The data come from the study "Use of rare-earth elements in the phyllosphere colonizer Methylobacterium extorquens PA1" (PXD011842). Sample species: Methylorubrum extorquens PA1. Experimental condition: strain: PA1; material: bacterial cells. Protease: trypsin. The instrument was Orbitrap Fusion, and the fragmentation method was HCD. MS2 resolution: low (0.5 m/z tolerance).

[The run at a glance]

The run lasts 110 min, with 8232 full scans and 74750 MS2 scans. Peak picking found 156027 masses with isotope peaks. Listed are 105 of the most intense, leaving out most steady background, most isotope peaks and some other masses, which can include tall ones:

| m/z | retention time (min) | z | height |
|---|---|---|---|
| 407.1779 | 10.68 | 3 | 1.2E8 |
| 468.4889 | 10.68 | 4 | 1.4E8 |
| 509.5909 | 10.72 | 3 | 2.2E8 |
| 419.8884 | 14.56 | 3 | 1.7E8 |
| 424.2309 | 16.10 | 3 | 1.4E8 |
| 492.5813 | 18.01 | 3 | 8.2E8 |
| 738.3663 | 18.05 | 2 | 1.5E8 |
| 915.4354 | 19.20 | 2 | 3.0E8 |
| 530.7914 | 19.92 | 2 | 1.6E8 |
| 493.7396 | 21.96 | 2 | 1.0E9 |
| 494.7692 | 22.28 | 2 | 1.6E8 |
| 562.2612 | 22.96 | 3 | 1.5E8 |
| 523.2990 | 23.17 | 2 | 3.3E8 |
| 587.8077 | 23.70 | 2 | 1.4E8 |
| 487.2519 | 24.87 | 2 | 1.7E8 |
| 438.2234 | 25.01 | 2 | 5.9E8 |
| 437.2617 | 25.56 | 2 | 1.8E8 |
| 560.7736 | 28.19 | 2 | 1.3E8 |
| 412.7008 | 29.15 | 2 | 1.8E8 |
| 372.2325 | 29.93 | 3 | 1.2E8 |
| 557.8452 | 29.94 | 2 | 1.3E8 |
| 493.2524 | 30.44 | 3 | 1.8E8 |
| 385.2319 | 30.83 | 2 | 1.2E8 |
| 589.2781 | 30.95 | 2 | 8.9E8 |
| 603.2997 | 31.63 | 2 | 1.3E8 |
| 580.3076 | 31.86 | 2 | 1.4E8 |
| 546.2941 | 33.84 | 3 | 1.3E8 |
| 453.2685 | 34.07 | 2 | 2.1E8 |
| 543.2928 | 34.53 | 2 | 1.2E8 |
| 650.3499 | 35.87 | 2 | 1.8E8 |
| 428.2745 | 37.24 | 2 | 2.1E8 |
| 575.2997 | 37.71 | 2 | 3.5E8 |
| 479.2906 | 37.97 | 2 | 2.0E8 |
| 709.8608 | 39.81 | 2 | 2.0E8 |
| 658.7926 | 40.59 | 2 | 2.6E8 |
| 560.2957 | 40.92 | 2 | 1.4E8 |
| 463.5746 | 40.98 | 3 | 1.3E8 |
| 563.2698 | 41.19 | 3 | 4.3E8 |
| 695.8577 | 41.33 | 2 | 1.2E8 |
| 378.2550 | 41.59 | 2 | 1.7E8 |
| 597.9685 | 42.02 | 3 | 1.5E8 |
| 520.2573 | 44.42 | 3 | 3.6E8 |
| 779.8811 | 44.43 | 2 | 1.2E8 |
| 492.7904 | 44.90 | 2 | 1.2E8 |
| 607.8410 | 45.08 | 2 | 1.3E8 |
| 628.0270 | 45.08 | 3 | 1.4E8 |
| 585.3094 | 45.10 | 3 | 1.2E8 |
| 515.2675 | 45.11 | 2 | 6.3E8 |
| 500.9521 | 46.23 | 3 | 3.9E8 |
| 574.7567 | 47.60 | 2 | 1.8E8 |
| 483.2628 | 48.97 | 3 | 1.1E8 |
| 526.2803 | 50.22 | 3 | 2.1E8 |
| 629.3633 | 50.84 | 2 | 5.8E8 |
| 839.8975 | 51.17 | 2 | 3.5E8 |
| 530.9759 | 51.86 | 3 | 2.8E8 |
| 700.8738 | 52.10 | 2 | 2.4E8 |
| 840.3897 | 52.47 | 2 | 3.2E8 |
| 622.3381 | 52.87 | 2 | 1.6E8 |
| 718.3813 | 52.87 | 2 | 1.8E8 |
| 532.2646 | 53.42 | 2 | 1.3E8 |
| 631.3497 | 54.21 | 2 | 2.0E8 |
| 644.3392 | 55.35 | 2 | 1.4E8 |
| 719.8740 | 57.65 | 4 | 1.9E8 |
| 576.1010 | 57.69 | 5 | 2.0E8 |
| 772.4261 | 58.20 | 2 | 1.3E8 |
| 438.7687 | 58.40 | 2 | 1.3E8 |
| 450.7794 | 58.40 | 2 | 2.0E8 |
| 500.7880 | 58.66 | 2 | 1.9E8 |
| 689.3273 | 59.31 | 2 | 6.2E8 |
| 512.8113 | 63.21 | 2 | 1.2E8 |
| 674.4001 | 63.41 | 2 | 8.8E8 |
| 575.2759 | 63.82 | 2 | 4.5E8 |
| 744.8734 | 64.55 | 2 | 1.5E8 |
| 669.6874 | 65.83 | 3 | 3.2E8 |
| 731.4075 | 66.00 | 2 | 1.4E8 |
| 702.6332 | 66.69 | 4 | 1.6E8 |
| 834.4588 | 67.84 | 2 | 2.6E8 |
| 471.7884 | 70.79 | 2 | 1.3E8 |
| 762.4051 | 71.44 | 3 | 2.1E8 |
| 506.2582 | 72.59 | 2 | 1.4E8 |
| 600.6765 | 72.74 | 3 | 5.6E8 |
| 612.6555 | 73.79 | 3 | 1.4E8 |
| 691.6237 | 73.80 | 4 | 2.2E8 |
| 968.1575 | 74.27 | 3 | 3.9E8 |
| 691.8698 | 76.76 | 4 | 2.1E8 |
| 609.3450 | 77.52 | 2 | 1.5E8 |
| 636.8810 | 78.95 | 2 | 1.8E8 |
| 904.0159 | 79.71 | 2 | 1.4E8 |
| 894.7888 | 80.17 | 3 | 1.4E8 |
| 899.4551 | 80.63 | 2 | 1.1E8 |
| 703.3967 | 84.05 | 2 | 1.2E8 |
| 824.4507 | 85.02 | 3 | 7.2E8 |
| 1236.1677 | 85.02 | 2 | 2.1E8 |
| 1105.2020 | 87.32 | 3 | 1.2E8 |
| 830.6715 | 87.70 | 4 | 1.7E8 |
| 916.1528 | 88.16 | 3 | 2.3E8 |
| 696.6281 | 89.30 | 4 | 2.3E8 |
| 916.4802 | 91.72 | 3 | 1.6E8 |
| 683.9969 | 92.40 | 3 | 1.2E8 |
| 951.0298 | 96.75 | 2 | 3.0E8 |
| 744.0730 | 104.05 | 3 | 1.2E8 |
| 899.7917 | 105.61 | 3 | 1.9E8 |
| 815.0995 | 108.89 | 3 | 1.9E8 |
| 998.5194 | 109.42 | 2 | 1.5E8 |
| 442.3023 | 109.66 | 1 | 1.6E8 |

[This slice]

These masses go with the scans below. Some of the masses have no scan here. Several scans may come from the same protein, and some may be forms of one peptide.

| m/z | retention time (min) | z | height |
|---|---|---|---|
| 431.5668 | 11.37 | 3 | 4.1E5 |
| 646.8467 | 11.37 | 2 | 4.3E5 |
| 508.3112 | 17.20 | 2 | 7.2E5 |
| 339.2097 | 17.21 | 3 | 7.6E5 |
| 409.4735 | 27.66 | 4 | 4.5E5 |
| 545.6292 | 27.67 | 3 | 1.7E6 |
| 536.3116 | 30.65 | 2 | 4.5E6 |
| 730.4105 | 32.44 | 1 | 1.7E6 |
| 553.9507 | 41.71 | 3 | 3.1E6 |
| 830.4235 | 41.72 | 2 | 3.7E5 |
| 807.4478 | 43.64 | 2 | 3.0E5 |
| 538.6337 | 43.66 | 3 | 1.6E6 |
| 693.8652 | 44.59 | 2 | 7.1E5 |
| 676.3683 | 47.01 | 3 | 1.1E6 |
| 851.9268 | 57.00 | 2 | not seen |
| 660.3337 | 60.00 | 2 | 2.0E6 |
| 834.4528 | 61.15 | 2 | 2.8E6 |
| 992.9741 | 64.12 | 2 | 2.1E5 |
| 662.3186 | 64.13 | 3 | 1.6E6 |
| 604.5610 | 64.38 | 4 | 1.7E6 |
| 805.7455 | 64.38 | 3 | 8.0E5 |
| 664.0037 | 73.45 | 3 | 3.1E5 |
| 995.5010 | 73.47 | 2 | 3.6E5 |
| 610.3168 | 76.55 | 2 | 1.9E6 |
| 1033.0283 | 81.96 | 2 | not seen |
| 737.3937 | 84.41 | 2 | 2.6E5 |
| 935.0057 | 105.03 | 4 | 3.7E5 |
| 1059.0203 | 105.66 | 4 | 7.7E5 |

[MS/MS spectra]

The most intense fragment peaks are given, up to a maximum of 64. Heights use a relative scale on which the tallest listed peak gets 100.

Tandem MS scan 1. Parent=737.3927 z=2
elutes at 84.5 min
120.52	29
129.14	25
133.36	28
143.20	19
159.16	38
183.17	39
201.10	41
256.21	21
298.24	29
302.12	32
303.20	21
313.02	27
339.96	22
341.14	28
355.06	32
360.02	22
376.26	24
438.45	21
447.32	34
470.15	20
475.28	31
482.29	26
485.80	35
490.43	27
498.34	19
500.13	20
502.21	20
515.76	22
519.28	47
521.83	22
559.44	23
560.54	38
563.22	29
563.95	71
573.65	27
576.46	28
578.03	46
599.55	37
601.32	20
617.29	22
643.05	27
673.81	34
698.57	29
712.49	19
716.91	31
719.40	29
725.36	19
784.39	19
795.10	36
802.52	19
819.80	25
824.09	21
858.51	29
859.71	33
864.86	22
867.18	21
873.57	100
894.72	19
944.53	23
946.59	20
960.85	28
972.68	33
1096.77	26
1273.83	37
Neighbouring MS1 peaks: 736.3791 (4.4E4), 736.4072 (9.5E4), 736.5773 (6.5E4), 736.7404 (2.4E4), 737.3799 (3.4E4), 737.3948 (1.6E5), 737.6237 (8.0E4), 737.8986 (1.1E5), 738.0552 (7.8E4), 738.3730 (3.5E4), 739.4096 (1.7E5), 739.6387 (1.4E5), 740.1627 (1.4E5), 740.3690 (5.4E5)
Peptide candidates:
#1 LSADDVAEILATGAK [99%]
Peak assignments: 376.26 -> y4 | 447.32 -> y5 | 560.54 -> y6 | 673.81 -> y7 | 802.52 -> y8 | 873.57 -> y9 | 972.68 -> y10 | 1273.83 -> y13 | 201.10 -> b2 | 502.21 -> b5 | 601.32 -> b6 | 129.14 -> y1-H2O | 183.17 -> b2-H2O

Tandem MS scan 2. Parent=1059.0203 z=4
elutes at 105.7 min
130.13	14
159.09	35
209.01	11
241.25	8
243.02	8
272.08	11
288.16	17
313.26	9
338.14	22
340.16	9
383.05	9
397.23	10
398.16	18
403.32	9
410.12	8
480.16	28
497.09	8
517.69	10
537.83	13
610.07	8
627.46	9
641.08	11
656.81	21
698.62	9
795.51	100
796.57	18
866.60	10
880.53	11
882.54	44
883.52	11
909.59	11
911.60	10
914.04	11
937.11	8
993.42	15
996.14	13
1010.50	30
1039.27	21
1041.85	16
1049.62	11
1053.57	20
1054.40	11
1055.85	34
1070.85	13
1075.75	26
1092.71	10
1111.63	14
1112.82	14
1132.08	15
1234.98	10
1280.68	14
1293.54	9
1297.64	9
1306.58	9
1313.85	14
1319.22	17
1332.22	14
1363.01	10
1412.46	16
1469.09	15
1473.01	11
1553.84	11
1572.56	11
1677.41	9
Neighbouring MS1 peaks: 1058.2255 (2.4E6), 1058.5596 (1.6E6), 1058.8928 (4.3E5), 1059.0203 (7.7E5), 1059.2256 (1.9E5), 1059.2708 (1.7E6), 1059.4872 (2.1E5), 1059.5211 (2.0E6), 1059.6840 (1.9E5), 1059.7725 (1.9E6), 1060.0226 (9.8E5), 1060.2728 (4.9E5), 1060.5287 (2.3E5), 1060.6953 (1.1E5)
Peptide candidates:
#1 VLPC[Carbamidomethyl]HAAETIPGLEFWYVTDHSLGEIWTQSPAFAAYR [99%]
Peak assignments: 338.14 -> y2 | 480.16 -> y4 | 627.46 -> y5 | 698.62 -> y6 | 795.51 -> y7 | 882.54 -> y8 | 1010.50 -> y9 | 1111.63 -> y10 | 1297.64 -> y11 | 1075.75 -> y19++ | 1092.71 -> b10 | 911.60 -> b16++ | 1319.22 -> b23++ | 1412.46 -> b25++ | 1469.09 -> b26++ | 1280.68 -> y11-NH3 | 993.42 -> y9-NH3 or b17++ | 159.09 -> imm(W) | 796.57 -> y7 iso1 | 883.52 -> y8 iso1

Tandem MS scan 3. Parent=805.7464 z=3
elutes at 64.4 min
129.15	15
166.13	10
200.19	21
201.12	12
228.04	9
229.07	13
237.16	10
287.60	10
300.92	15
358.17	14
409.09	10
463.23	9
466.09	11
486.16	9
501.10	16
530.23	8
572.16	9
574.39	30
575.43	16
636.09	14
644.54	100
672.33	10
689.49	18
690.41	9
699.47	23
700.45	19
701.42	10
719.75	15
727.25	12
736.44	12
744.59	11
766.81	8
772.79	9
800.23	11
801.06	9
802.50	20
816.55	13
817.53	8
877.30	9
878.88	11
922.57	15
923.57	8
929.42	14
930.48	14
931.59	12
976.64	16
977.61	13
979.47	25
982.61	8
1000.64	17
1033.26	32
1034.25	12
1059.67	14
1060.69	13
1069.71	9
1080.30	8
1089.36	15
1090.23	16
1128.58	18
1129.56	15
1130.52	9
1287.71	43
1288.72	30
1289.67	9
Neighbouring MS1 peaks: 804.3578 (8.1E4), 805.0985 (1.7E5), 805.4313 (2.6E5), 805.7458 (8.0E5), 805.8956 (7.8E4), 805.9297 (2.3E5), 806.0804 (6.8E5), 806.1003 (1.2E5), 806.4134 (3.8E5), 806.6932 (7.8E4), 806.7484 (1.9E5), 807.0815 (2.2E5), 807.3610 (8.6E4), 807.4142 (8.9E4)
Peptide candidates:
#1 SGDAKLEDLAQPMEQIDGTLRK [99%]
Peak assignments: 574.39 -> y5 | 689.49 -> y6 | 802.50 -> y7 | 930.48 -> y8 | 1059.67 -> y9 | 1287.71 -> y11 | 644.54 -> y11++ | 922.57 -> y16++ | 719.75 -> y19+++ | 816.55 -> b8 | 929.42 -> b9 | 1128.58 -> b11 | 129.15 -> y1-H2O | 1069.71 -> y19-H2O++ | 1000.64 -> b19++ or b10 | 690.41 -> y6 iso1 | 817.53 -> b8 iso1 | 1129.56 -> b11 iso1 | 1288.72 -> y11 iso1

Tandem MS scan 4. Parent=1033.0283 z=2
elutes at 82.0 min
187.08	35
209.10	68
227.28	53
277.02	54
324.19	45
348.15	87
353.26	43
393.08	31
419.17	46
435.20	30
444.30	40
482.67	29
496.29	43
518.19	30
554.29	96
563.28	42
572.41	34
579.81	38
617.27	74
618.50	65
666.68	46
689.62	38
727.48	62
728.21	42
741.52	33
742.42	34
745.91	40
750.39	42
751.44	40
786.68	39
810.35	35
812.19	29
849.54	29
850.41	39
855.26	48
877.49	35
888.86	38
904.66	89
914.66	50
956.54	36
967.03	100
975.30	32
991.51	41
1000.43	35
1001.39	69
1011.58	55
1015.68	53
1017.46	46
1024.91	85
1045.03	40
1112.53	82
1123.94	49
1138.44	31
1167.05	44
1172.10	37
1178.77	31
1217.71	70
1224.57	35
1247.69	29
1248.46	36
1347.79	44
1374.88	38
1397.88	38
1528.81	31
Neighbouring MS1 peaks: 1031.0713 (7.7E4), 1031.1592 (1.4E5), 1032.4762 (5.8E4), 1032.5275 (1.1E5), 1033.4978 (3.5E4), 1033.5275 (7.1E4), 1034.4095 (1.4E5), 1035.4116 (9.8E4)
Peptide candidates: unknown

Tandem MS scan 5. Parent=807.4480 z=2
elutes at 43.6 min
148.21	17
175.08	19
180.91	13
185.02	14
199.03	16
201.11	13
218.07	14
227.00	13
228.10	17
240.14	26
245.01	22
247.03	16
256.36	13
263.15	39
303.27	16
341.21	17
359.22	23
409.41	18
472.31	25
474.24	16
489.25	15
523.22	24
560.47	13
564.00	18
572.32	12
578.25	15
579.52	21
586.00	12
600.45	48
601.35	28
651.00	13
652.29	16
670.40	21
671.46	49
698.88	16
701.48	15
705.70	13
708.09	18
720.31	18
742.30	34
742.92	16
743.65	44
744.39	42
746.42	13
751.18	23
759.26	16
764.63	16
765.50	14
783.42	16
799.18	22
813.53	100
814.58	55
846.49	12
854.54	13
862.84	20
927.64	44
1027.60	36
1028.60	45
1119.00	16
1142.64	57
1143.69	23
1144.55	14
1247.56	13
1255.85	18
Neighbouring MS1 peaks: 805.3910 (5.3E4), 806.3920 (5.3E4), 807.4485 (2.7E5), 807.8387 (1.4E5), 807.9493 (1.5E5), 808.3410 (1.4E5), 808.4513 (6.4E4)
Peptide candidates:
#1 LSGTLDTLAAAPAEKR [99%]
Peak assignments: 175.08 -> y1 | 303.27 -> y2 | 600.45 -> y5 | 671.46 -> y6 | 742.30 -> y7 | 813.53 -> y8 | 1027.60 -> y10 | 1142.64 -> y11 | 1255.85 -> y12 | 751.18 -> y15++ | 201.11 -> b2 | 359.22 -> b4 | 472.31 -> b5 | 240.14 -> b3-H2O | 341.21 -> b4-H2O | 670.40 -> b7-H2O | 783.42 -> b8-H2O | 854.54 -> b9-H2O | 814.58 -> y8 iso1 | 1143.69 -> y11 iso1

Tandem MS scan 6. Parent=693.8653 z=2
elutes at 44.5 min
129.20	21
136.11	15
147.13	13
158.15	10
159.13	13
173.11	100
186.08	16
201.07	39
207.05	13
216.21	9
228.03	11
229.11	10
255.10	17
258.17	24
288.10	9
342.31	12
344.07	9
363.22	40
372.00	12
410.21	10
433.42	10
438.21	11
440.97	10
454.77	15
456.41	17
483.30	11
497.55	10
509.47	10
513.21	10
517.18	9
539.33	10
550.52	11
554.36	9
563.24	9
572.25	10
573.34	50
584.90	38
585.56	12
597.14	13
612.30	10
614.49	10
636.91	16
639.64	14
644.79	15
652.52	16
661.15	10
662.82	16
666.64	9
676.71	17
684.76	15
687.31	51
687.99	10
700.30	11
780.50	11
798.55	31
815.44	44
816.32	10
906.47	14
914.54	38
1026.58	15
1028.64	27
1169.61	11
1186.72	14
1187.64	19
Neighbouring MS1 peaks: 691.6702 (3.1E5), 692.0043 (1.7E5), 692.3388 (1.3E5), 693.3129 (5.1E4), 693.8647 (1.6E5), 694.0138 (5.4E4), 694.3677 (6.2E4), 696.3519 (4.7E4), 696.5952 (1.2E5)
Peptide candidates:
#1 SIGTNVQNPLSEK [99%]
Peak assignments: 147.13 -> y1 | 363.22 -> y3 | 573.34 -> y5 | 687.31 -> y6 | 815.44 -> y7 | 914.54 -> y8 | 1028.64 -> y9 | 1186.72 -> y11 | 201.07 -> b2 | 258.17 -> b3 | 572.25 -> b6 | 700.30 -> b7 | 129.20 -> y1-H2O | 1169.61 -> y11-NH3 | 584.90 -> y11-H2O++ | 554.36 -> b6-H2O | 173.11 -> a2 | 684.76 -> parent-H2O++ | 816.32 -> y7 iso1

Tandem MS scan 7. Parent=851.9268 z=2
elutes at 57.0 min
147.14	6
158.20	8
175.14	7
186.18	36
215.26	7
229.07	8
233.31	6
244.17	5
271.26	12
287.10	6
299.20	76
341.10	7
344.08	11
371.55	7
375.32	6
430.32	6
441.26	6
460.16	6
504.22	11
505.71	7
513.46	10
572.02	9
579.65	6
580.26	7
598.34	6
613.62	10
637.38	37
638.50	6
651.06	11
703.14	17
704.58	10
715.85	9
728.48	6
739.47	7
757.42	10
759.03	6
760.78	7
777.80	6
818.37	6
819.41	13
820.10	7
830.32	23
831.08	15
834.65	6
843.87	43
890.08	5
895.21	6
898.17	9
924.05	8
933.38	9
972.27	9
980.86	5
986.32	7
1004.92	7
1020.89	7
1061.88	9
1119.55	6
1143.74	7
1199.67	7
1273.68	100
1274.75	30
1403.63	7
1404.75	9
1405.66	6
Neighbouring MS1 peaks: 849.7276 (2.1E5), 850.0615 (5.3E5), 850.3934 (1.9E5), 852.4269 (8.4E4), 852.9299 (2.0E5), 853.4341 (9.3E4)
Peptide candidates:
#1 [Carbamyl]-AALMPDKSQVDESIR [80%]
#2 something unlisted [20%]
Peak assignments: 175.14 -> y1 | 375.32 -> y3 | 504.22 -> y4 | 933.38 -> y8 | 1061.88 -> y9 | 1273.68 -> y11 | 637.38 -> y11++ | 1404.75 -> y12 | 703.14 -> y12++ | 186.18 -> b2 | 299.20 -> b3 | 430.32 -> b4 | 1199.67 -> b11 | 271.26 -> a3 or y2-NH3 | 843.87 -> parent-NH3++ | 1274.75 -> y11 iso1 | 1405.66 -> y12 iso1

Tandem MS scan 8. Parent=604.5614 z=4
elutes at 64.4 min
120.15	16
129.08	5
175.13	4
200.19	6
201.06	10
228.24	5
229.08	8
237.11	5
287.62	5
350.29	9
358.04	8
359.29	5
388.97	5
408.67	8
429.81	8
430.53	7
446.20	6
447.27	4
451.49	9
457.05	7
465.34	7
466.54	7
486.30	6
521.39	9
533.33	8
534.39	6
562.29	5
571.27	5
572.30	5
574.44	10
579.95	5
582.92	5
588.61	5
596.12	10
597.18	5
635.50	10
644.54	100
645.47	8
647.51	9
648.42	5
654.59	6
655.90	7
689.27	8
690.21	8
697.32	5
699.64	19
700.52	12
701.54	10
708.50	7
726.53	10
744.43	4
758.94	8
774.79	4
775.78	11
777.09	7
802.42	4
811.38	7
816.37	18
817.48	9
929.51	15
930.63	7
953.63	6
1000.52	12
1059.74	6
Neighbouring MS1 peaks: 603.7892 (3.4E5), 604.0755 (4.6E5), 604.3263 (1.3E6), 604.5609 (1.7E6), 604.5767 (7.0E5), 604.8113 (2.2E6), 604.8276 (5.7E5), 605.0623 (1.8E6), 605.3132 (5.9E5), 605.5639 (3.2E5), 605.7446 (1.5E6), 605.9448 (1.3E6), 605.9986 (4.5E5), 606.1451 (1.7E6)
Same neutral mass as scan 3, in a different charge state and at about the same time. Recurring here: scan 3's b8, b9, y5, y7, y9 and y11++.
Peptide candidates:
#1 SGDAKLEDLAQPMEQIDGTLRK [99%]
Peak assignments: 574.44 -> y5 | 802.42 -> y7 | 1059.74 -> y9 | 596.12 -> y10++ | 644.54 -> y11++ | 708.50 -> y12++ | 572.30 -> b6 | 816.37 -> b8 | 408.67 -> b8++ | 929.51 -> b9 | 635.50 -> y11-H2O++ | 699.64 -> y12-H2O++ | 1000.52 -> b10 or b19++ | 817.48 -> b8 iso1

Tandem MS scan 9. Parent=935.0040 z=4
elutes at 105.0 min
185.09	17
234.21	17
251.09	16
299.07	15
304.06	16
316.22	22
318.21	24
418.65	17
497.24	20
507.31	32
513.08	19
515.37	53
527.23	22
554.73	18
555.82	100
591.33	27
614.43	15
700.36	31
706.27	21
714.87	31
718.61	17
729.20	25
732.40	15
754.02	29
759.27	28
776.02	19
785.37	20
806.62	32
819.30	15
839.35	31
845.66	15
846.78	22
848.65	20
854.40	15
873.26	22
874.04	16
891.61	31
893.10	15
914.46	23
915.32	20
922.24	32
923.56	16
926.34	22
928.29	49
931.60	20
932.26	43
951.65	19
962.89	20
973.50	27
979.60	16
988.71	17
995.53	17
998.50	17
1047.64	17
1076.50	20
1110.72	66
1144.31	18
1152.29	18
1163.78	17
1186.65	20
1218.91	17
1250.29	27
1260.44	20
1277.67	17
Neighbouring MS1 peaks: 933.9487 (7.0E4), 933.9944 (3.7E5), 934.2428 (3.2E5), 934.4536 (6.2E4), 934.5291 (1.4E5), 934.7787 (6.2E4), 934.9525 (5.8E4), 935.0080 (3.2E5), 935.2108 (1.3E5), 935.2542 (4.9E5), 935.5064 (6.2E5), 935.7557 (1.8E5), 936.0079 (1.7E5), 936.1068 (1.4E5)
Peptide candidates:
#1 VESIATYLDLIKDPATSPNSIDVLAPNVDAVPALSK [90%]
Peak assignments: 234.21 -> y2 | 515.37 -> y5 | 614.43 -> y6 | 507.31 -> y10++ | 1110.72 -> y11 | 555.82 -> y11++ | 591.33 -> y12++ | 1260.44 -> y25++ | 316.22 -> b3 | 1218.91 -> b11 | 1277.67 -> y13-NH3 | 1163.78 -> b22-H2O++ or y12-H2O

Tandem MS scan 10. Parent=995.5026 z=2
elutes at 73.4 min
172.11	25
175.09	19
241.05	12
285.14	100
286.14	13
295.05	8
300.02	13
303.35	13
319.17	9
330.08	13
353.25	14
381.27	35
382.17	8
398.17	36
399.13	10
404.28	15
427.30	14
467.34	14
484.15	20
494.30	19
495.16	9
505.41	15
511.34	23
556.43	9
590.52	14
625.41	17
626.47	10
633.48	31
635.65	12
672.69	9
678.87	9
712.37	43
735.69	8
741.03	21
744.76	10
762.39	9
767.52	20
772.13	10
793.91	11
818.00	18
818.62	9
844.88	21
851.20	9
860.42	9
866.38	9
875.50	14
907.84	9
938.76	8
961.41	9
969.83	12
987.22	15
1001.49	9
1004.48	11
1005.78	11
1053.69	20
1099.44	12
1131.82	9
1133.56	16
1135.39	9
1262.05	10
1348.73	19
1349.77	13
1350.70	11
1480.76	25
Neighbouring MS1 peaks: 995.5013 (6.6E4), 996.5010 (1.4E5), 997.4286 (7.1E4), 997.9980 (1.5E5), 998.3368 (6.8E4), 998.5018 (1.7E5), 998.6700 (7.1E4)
Peptide candidates:
#1 NGLLLMSQEELEQTTQR [99%]
Peak assignments: 175.09 -> y1 | 303.35 -> y2 | 404.28 -> y3 | 505.41 -> y4 | 633.48 -> y5 | 762.39 -> y6 | 875.50 -> y7 | 1004.48 -> y8 | 1133.56 -> y9 | 1348.73 -> y11 | 938.76 -> y16++ | 172.11 -> b2 | 285.14 -> b3 | 398.17 -> b4 | 511.34 -> b5 | 381.27 -> b4-NH3 | 494.30 -> b5-NH3 | 625.41 -> b6-NH3 | 712.37 -> b7-NH3 | 382.17 -> b4-NH3 iso1 | 399.13 -> b4 iso1 | 1349.77 -> y11 iso1

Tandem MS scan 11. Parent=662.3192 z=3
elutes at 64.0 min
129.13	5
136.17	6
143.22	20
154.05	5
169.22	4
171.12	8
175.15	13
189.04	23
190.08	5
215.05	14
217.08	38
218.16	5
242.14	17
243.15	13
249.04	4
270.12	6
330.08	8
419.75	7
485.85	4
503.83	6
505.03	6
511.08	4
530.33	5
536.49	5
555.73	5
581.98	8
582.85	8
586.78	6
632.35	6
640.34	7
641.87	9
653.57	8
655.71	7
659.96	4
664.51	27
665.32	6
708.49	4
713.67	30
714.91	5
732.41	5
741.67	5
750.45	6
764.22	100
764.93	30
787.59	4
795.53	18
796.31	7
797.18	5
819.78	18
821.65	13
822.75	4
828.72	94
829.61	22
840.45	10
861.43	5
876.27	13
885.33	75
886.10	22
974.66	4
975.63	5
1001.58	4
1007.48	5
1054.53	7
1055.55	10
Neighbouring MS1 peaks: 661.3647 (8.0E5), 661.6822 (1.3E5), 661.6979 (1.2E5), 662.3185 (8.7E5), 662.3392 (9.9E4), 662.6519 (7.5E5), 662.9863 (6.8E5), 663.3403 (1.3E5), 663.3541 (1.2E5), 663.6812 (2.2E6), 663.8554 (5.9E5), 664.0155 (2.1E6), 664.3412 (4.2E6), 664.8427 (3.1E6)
Peptide candidates:
#1 SEIETVYRPDGGPFFDR [99%]
Peak assignments: 175.15 -> y1 | 795.53 -> y7 | 1007.48 -> y9 | 713.67 -> y12++ | 764.22 -> y13++ | 828.72 -> y14++ | 885.33 -> y15++ | 217.08 -> b2 | 330.08 -> b3 | 189.04 -> a2 | 136.17 -> imm(Y)

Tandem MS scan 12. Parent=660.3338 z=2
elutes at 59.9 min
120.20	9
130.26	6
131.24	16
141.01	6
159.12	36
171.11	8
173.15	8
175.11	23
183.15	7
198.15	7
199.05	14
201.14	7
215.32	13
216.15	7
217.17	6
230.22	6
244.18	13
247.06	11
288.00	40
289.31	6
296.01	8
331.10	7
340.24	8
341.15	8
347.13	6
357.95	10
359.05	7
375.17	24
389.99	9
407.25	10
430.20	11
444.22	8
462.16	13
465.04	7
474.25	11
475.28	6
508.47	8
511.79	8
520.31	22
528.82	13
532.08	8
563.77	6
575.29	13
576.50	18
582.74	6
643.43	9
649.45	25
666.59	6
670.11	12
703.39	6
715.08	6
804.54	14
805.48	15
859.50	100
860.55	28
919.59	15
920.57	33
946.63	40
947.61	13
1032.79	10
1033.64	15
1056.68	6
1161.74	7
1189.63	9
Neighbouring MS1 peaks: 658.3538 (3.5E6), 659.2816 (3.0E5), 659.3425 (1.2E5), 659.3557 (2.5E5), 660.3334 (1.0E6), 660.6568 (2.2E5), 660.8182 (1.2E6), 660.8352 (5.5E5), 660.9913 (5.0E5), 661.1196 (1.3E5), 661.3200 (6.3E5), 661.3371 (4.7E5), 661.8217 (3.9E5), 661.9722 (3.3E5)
Peptide candidates:
#1 SAELDTQTWLR [99%]
Peak assignments: 175.11 -> y1 | 474.25 -> y3 | 575.29 -> y4 | 703.39 -> y5 | 804.54 -> y6 | 919.59 -> y7 | 1161.74 -> y9 | 141.01 -> b2-H2O | 131.24 -> a2 | 288.00 -> b3 or y2

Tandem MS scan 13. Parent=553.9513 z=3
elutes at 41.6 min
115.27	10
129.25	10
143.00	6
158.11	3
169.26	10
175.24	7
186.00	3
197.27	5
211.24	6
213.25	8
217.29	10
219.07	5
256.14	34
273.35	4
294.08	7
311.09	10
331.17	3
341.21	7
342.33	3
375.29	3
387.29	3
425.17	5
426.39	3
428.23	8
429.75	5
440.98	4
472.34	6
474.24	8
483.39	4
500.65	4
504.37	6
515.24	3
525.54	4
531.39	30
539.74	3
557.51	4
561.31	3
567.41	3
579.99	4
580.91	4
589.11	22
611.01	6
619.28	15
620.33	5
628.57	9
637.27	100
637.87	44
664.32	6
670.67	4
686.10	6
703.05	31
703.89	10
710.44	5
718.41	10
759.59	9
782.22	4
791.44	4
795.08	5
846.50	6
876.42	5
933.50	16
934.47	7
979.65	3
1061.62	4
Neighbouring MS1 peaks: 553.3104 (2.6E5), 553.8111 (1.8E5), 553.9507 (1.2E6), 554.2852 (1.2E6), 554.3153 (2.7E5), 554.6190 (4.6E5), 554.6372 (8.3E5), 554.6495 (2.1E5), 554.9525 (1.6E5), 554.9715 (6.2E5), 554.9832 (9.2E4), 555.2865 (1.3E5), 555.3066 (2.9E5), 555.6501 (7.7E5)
Peptide candidates:
#1 AALMPDKSQVDESIR [99%]
Peak assignments: 175.24 -> y1 | 375.29 -> y3 | 504.37 -> y4 | 619.28 -> y5 | 718.41 -> y6 | 846.50 -> y7 | 933.50 -> y8 | 1061.62 -> y9 | 531.39 -> y9++ | 589.11 -> y10++ | 637.27 -> y11++ | 703.05 -> y12++ | 759.59 -> y13++ | 795.08 -> y14++ | 256.14 -> b3 | 387.29 -> b4 | 158.11 -> y1-NH3 | 628.57 -> y11-H2O++ | 620.33 -> y5 iso1 | 934.47 -> y8 iso1

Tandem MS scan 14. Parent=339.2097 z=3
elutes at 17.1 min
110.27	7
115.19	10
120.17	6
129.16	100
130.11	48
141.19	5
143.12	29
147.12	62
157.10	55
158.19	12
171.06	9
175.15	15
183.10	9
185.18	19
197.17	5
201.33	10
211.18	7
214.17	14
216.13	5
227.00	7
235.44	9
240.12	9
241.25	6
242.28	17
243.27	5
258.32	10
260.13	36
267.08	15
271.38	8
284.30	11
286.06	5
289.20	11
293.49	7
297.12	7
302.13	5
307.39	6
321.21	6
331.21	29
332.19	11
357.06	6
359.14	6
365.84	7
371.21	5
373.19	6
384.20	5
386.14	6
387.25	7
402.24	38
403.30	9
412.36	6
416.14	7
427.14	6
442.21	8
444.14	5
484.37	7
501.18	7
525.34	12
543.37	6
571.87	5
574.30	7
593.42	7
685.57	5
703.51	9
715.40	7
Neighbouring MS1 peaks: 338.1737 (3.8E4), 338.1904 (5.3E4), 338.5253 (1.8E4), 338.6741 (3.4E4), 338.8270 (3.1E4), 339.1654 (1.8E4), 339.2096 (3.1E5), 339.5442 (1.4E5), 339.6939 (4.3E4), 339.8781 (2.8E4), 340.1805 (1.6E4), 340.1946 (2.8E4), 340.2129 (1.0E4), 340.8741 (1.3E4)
Peptide candidates:
#1 ALKETAAALK [99%]
Peak assignments: 147.12 -> y1 | 260.13 -> y2 | 331.21 -> y3 | 402.24 -> y4 | 574.30 -> y6 | 703.51 -> y7 | 185.18 -> b2 | 442.21 -> b4 | 543.37 -> b5 | 129.16 -> y1-H2O | 525.34 -> b5-H2O | 157.10 -> a2 | 403.30 -> y4 iso1

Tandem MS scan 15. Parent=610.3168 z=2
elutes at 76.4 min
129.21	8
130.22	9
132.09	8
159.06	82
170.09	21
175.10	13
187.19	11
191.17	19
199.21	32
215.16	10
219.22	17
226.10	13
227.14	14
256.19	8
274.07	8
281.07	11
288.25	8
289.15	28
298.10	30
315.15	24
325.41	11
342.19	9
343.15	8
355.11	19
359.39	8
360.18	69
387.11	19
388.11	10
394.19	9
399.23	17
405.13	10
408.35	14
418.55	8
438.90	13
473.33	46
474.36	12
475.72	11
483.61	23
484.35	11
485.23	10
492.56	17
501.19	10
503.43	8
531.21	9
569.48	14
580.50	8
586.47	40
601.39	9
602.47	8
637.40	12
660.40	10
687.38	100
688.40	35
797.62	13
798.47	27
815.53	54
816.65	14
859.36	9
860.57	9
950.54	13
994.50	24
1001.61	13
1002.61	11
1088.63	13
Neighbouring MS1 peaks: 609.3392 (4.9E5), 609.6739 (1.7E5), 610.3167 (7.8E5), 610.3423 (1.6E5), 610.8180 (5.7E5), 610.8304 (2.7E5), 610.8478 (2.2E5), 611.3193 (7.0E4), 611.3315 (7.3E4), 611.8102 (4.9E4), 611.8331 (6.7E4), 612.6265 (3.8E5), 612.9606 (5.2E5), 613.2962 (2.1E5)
Peptide candidates:
#1 MSWQTLLAGGR [99%]
Peak assignments: 175.10 -> y1 | 289.15 -> y3 | 360.18 -> y4 | 473.33 -> y5 | 586.47 -> y6 | 687.38 -> y7 | 815.53 -> y8 | 408.35 -> y8++ | 1001.61 -> y9 | 1088.63 -> y10 | 219.22 -> b2 | 405.13 -> b3 | 215.16 -> y2-NH3 | 342.19 -> y4-H2O | 798.47 -> y8-NH3 | 387.11 -> b3-H2O | 191.17 -> a2 | 601.39 -> parent-H2O++ | 159.06 -> imm(W) | 474.36 -> y5 iso1 | 688.40 -> y7 iso1 | 816.65 -> y8 iso1

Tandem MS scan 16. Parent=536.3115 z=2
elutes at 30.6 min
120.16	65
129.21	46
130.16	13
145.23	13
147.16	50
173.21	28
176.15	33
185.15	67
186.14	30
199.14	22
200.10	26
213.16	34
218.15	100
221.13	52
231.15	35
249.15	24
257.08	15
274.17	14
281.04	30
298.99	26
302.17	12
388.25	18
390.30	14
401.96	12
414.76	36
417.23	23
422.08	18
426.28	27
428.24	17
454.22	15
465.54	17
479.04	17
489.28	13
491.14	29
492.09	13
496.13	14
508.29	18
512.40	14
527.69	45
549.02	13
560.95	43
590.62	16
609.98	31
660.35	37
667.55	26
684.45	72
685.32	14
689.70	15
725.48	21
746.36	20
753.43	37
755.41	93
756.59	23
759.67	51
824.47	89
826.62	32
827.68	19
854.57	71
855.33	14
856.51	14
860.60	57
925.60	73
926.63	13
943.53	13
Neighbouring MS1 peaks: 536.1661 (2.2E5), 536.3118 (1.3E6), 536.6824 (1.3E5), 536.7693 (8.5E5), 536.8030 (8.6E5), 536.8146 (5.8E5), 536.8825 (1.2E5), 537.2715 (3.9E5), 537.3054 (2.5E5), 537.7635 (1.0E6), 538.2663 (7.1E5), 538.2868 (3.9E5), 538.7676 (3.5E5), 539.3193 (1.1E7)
Peptide candidates:
#1 RLEGLDAVAK [95%]
Peak assignments: 147.16 -> y1 | 218.15 -> y2 | 388.25 -> y4 | 401.96 -> y8++ | 684.45 -> b6 | 755.41 -> b7 | 854.57 -> b8 | 925.60 -> b9 | 129.21 -> a1 | 527.69 -> parent-H2O++ | 685.32 -> b6 iso1 | 756.59 -> b7 iso1 | 926.63 -> b9 iso1

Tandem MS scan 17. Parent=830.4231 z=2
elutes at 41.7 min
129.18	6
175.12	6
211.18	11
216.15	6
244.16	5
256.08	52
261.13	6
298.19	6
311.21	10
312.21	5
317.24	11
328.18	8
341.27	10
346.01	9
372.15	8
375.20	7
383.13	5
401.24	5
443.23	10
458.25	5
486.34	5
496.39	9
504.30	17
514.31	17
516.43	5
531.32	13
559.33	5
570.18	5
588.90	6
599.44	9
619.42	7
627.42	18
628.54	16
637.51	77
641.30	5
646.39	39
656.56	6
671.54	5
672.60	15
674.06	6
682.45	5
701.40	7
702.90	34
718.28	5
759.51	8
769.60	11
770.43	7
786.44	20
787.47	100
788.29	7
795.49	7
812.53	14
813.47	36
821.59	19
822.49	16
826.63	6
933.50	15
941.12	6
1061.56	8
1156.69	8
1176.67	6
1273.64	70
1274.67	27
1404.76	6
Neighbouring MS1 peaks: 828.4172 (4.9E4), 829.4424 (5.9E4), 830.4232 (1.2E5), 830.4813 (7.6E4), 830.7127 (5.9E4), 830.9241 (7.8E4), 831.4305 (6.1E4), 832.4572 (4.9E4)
Same neutral mass as scan 13, at another charge and at about the same time. Recurring here: scan 13's y6, y8, y9, y9++, y10++, y11++, y12++ and y13++.
Peptide candidates:
#1 AALMPDKSQVDESIR [99%]
Peak assignments: 175.12 -> y1 | 375.20 -> y3 | 504.30 -> y4 | 619.42 -> y5 | 718.28 -> y6 | 933.50 -> y8 | 1061.56 -> y9 | 531.32 -> y9++ | 1176.67 -> y10 | 588.90 -> y10++ | 1273.64 -> y11 | 637.51 -> y11++ | 1404.76 -> y12 | 702.90 -> y12++ | 759.51 -> y13++ | 256.08 -> b3 | 599.44 -> b6 | 1156.69 -> b11 | 486.34 -> y4-H2O | 701.40 -> y6-NH3 | 821.59 -> parent-H2O++ | 1274.67 -> y11 iso1

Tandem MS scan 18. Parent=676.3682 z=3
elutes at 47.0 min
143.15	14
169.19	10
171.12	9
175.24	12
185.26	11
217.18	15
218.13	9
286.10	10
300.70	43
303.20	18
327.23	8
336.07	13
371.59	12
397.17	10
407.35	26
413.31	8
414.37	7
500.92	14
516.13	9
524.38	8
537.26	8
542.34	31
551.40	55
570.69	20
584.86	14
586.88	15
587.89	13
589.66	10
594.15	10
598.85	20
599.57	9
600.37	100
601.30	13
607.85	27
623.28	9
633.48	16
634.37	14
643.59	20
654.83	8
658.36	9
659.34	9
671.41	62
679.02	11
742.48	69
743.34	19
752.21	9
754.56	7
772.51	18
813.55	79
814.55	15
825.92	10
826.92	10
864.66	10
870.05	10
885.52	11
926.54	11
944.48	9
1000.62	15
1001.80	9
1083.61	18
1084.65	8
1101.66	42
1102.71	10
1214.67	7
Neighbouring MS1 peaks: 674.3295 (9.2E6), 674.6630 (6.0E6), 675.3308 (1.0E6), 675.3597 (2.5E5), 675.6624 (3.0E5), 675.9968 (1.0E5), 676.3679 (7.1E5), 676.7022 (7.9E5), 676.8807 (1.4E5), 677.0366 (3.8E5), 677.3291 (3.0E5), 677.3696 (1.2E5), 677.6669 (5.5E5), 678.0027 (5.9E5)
Compared with scan 5, the neutral mass is about 413.20 Da heavier. The peaks in common include scan 5's y1, y2, y5, y7 and y8. Shifted by that mass: that scan's b4 to 772.51 (b8 here).
Peptide candidates:
#1 AADRLSGTLDTLAAAPAEKR [99%]
Peak assignments: 175.24 -> y1 | 303.20 -> y2 | 600.37 -> y5 | 300.70 -> y5++ | 742.48 -> y7 | 813.55 -> y8 | 407.35 -> y8++ | 926.54 -> y9 | 143.15 -> b2 | 772.51 -> b8 | 1000.62 -> b10 | 500.92 -> b10++ | 1101.66 -> b11 | 551.40 -> b11++ | 1214.67 -> b12 | 607.85 -> b12++ | 643.59 -> b13++ | 1083.61 -> b11-H2O | 542.34 -> b11-H2O++ | 598.85 -> b12-H2O++ | 671.41 -> y6 or b7 | 679.02 -> b14++ or y13++ | 885.52 -> b9 or y17++ | 601.30 -> y5 iso1 | 743.34 -> y7 iso1 | 814.55 -> y8 iso1 | 1001.80 -> b10 iso1 | 1084.65 -> b11-H2O iso1 | 1102.71 -> b11 iso1

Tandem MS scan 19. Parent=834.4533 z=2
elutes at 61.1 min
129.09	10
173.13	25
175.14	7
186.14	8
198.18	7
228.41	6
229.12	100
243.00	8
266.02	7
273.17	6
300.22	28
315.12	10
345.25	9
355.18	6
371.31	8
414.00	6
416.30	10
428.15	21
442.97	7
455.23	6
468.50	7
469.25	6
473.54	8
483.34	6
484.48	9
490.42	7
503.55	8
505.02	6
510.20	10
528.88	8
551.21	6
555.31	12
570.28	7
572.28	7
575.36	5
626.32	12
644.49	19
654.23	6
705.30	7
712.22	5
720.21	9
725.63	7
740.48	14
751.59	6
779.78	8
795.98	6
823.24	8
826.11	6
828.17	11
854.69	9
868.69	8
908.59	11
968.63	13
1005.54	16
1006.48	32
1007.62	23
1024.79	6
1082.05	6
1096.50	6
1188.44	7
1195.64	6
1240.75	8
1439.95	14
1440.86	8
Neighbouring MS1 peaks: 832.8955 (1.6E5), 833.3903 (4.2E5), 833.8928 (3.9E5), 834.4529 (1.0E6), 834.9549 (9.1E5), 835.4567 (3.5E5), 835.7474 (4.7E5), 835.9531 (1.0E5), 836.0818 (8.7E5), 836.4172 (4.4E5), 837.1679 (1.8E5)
Relative to scan 6, the neutral mass is about 281.18 Da heavier. Recurring here: that scan's b6. Moved by the same mass: scan 6's y3 to 644.49 (y6 here), y5 to 854.69 (y8 here), y6 to 968.63 (y9 here), y7 to 1096.50 (y10 here), y8 to 1195.64 (y11 here).
Peptide candidates:
#1 SIGTNVQNPLSEKAPL [99%]
Peak assignments: 229.12 -> y2 | 300.22 -> y3 | 644.49 -> y6 | 854.69 -> y8 | 968.63 -> y9 | 1096.50 -> y10 | 1195.64 -> y11 | 473.54 -> b5 | 572.28 -> b6 | 1024.79 -> b10 | 1240.75 -> b12 | 1439.95 -> b14 | 626.32 -> y6-H2O | 740.48 -> y7-NH3 | 455.23 -> b5-H2O | 555.31 -> b6-NH3 | 1006.48 -> b10-H2O | 173.13 -> a2 | 428.15 -> y4 or y8++ | 1440.86 -> b14 iso1

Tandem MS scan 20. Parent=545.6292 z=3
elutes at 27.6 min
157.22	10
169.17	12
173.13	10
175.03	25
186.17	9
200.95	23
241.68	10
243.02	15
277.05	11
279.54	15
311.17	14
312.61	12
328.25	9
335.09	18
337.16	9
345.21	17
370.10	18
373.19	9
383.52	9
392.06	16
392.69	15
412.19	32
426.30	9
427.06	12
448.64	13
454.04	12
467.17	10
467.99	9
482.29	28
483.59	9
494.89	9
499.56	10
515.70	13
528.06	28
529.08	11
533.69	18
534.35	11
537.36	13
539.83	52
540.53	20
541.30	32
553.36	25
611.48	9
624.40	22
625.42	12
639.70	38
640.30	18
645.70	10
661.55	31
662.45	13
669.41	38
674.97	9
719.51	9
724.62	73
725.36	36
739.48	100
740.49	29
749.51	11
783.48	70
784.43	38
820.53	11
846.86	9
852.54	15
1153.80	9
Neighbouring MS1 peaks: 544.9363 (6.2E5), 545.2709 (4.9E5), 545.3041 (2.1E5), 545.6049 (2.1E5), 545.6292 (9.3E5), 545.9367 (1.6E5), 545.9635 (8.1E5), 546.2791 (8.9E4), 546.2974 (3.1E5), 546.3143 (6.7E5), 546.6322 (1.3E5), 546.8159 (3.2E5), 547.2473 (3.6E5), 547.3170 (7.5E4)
Peptide candidates:
#1 RLAAEQNIDAAHGLR [99%]
Peak assignments: 175.03 -> y1 | 345.21 -> y3 | 173.13 -> y3++ | 482.29 -> y4 | 553.36 -> y5 | 624.40 -> y6 | 739.48 -> y7 | 370.10 -> y7++ | 852.54 -> y8 | 427.06 -> y8++ | 412.19 -> b4 | 541.30 -> b5 | 669.41 -> b6 | 783.48 -> b7 | 392.69 -> b7++ | 328.25 -> y3-NH3 | 539.83 -> parent-H2O+++ | 740.49 -> y7 iso1 | 784.43 -> b7 iso1

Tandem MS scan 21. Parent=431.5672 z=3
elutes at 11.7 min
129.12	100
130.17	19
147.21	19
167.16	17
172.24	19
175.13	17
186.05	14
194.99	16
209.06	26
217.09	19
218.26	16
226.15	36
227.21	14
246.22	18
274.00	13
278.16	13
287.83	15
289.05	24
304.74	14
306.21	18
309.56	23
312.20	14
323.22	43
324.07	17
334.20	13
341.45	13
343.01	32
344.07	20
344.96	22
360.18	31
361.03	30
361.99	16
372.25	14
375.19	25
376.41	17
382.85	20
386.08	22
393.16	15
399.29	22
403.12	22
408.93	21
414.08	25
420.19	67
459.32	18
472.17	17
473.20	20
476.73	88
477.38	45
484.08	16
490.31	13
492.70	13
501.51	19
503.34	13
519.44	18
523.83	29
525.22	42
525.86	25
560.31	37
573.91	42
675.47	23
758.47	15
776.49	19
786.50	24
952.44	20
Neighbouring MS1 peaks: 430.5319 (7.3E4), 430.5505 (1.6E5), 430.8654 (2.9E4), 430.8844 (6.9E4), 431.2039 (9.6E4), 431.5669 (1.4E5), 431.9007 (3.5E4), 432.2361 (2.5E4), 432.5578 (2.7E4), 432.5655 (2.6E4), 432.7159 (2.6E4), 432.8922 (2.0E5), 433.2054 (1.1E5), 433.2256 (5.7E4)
Peptide candidates:
#1 KPPPPTDAENVK [99%]
Peak assignments: 147.21 -> y1 | 246.22 -> y2 | 360.18 -> y3 | 560.31 -> y5 | 675.47 -> y6 | 226.15 -> b2 | 323.22 -> b3 | 420.19 -> b4 | 573.91 -> b11++ | 129.12 -> y1-H2O | 306.21 -> b3-NH3

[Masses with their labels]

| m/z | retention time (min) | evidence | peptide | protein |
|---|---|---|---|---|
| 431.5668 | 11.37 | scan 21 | KPPPPTDAENVK | Hopanoid biosynthesis-associated RND transporter HpnN (A0A1S1P2Q0) |
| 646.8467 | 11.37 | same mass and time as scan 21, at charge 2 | KPPPPTDAENVK | Hopanoid biosynthesis-associated RND transporter HpnN (A0A1S1P2Q0) |
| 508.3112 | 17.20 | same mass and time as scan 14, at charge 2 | ALKETAAALK | Hopanoid biosynthesis-associated RND transporter HpnN (A0A1S1P2Q0) |
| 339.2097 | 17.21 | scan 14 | ALKETAAALK | Hopanoid biosynthesis-associated RND transporter HpnN (A0A1S1P2Q0) |
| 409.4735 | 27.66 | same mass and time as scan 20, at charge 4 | RLAAEQNIDAAHGLR | Hopanoid biosynthesis-associated RND transporter HpnN (A0A1S1P2Q0) |
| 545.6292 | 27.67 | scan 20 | RLAAEQNIDAAHGLR | Hopanoid biosynthesis-associated RND transporter HpnN (A0A1S1P2Q0) |
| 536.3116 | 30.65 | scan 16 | RLEGLDAVAK | Hopanoid biosynthesis-associated RND transporter HpnN (A0A1S1P2Q0) |
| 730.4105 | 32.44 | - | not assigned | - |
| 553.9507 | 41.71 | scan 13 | AALMPDKSQVDESIR | pqqE |
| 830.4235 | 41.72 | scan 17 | AALMPDKSQVDESIR | pqqE |
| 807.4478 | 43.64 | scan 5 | LSGTLDTLAAAPAEKR | Hopanoid biosynthesis-associated RND transporter HpnN (A0A1S1P2Q0) |
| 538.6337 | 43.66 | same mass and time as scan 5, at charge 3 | LSGTLDTLAAAPAEKR | Hopanoid biosynthesis-associated RND transporter HpnN (A0A1S1P2Q0) |
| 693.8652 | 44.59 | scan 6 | SIGTNVQNPLSEK | pqqE |
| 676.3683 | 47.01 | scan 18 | AADRLSGTLDTLAAAPAEKR | Hopanoid biosynthesis-associated RND transporter HpnN (A0A1S1P2Q0) |
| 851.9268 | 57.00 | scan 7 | [Carbamyl]-AALMPDKSQVDESIR (uncertain) | pqqE, if the peptide is right |
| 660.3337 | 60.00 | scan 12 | SAELDTQTWLR | pqqE |
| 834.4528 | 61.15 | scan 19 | SIGTNVQNPLSEKAPL | pqqE |
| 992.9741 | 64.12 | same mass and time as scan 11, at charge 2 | SEIETVYRPDGGPFFDR | Hopanoid biosynthesis-associated RND transporter HpnN (A0A1S1P2Q0) |
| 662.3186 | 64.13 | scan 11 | SEIETVYRPDGGPFFDR | Hopanoid biosynthesis-associated RND transporter HpnN (A0A1S1P2Q0) |
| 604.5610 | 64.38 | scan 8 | SGDAKLEDLAQPMEQIDGTLRK | Hopanoid biosynthesis-associated RND transporter HpnN (A0A1S1P2Q0) |
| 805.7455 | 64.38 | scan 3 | SGDAKLEDLAQPMEQIDGTLRK | Hopanoid biosynthesis-associated RND transporter HpnN (A0A1S1P2Q0) |
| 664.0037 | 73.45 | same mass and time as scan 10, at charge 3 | NGLLLMSQEELEQTTQR | Hopanoid biosynthesis-associated RND transporter HpnN (A0A1S1P2Q0) |
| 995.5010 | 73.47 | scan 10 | NGLLLMSQEELEQTTQR | Hopanoid biosynthesis-associated RND transporter HpnN (A0A1S1P2Q0) |
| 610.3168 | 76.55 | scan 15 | MSWQTLLAGGR | Hopanoid biosynthesis-associated RND transporter HpnN (A0A1S1P2Q0) |
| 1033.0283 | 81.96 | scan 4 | not assigned | - |
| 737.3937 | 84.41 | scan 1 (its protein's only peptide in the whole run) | LSADDVAEILATGAK | truA (rests on one peptide) |
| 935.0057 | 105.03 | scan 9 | VESIATYLDLIKDPATSPNSIDVLAPNVDAVPALSK | Hopanoid biosynthesis-associated RND transporter HpnN (A0A1S1P2Q0) |
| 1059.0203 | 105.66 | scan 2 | VLPC[Carbamidomethyl]HAAETIPGLEFWYVTDHSLGEIWTQSPAFAAYR | pqqE |

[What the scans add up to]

- Scans 2, 6, 12, 13, 17 and 19: 5 peptides of PqqA peptide cyclase (pqqE, A9W3R0, Methylorubrum extorquens). These scans cover residues 45-55, 204-218, 265-301 and 369-384 of its 384 residues. Scan 7 may belong here too.
- Scans 3, 5, 8, 9, 10, 11, 14, 15, 16, 18, 20 and 21: 11 peptides of Hopanoid biosynthesis-associated RND transporter HpnN (BK022_15480, A0A1S1P2Q0, Methylorubrum extorquens). These scans cover residues 97-130, 163-184, 193-203, 236-250, 483-528, 563-584 and 596-615 of its 882 residues.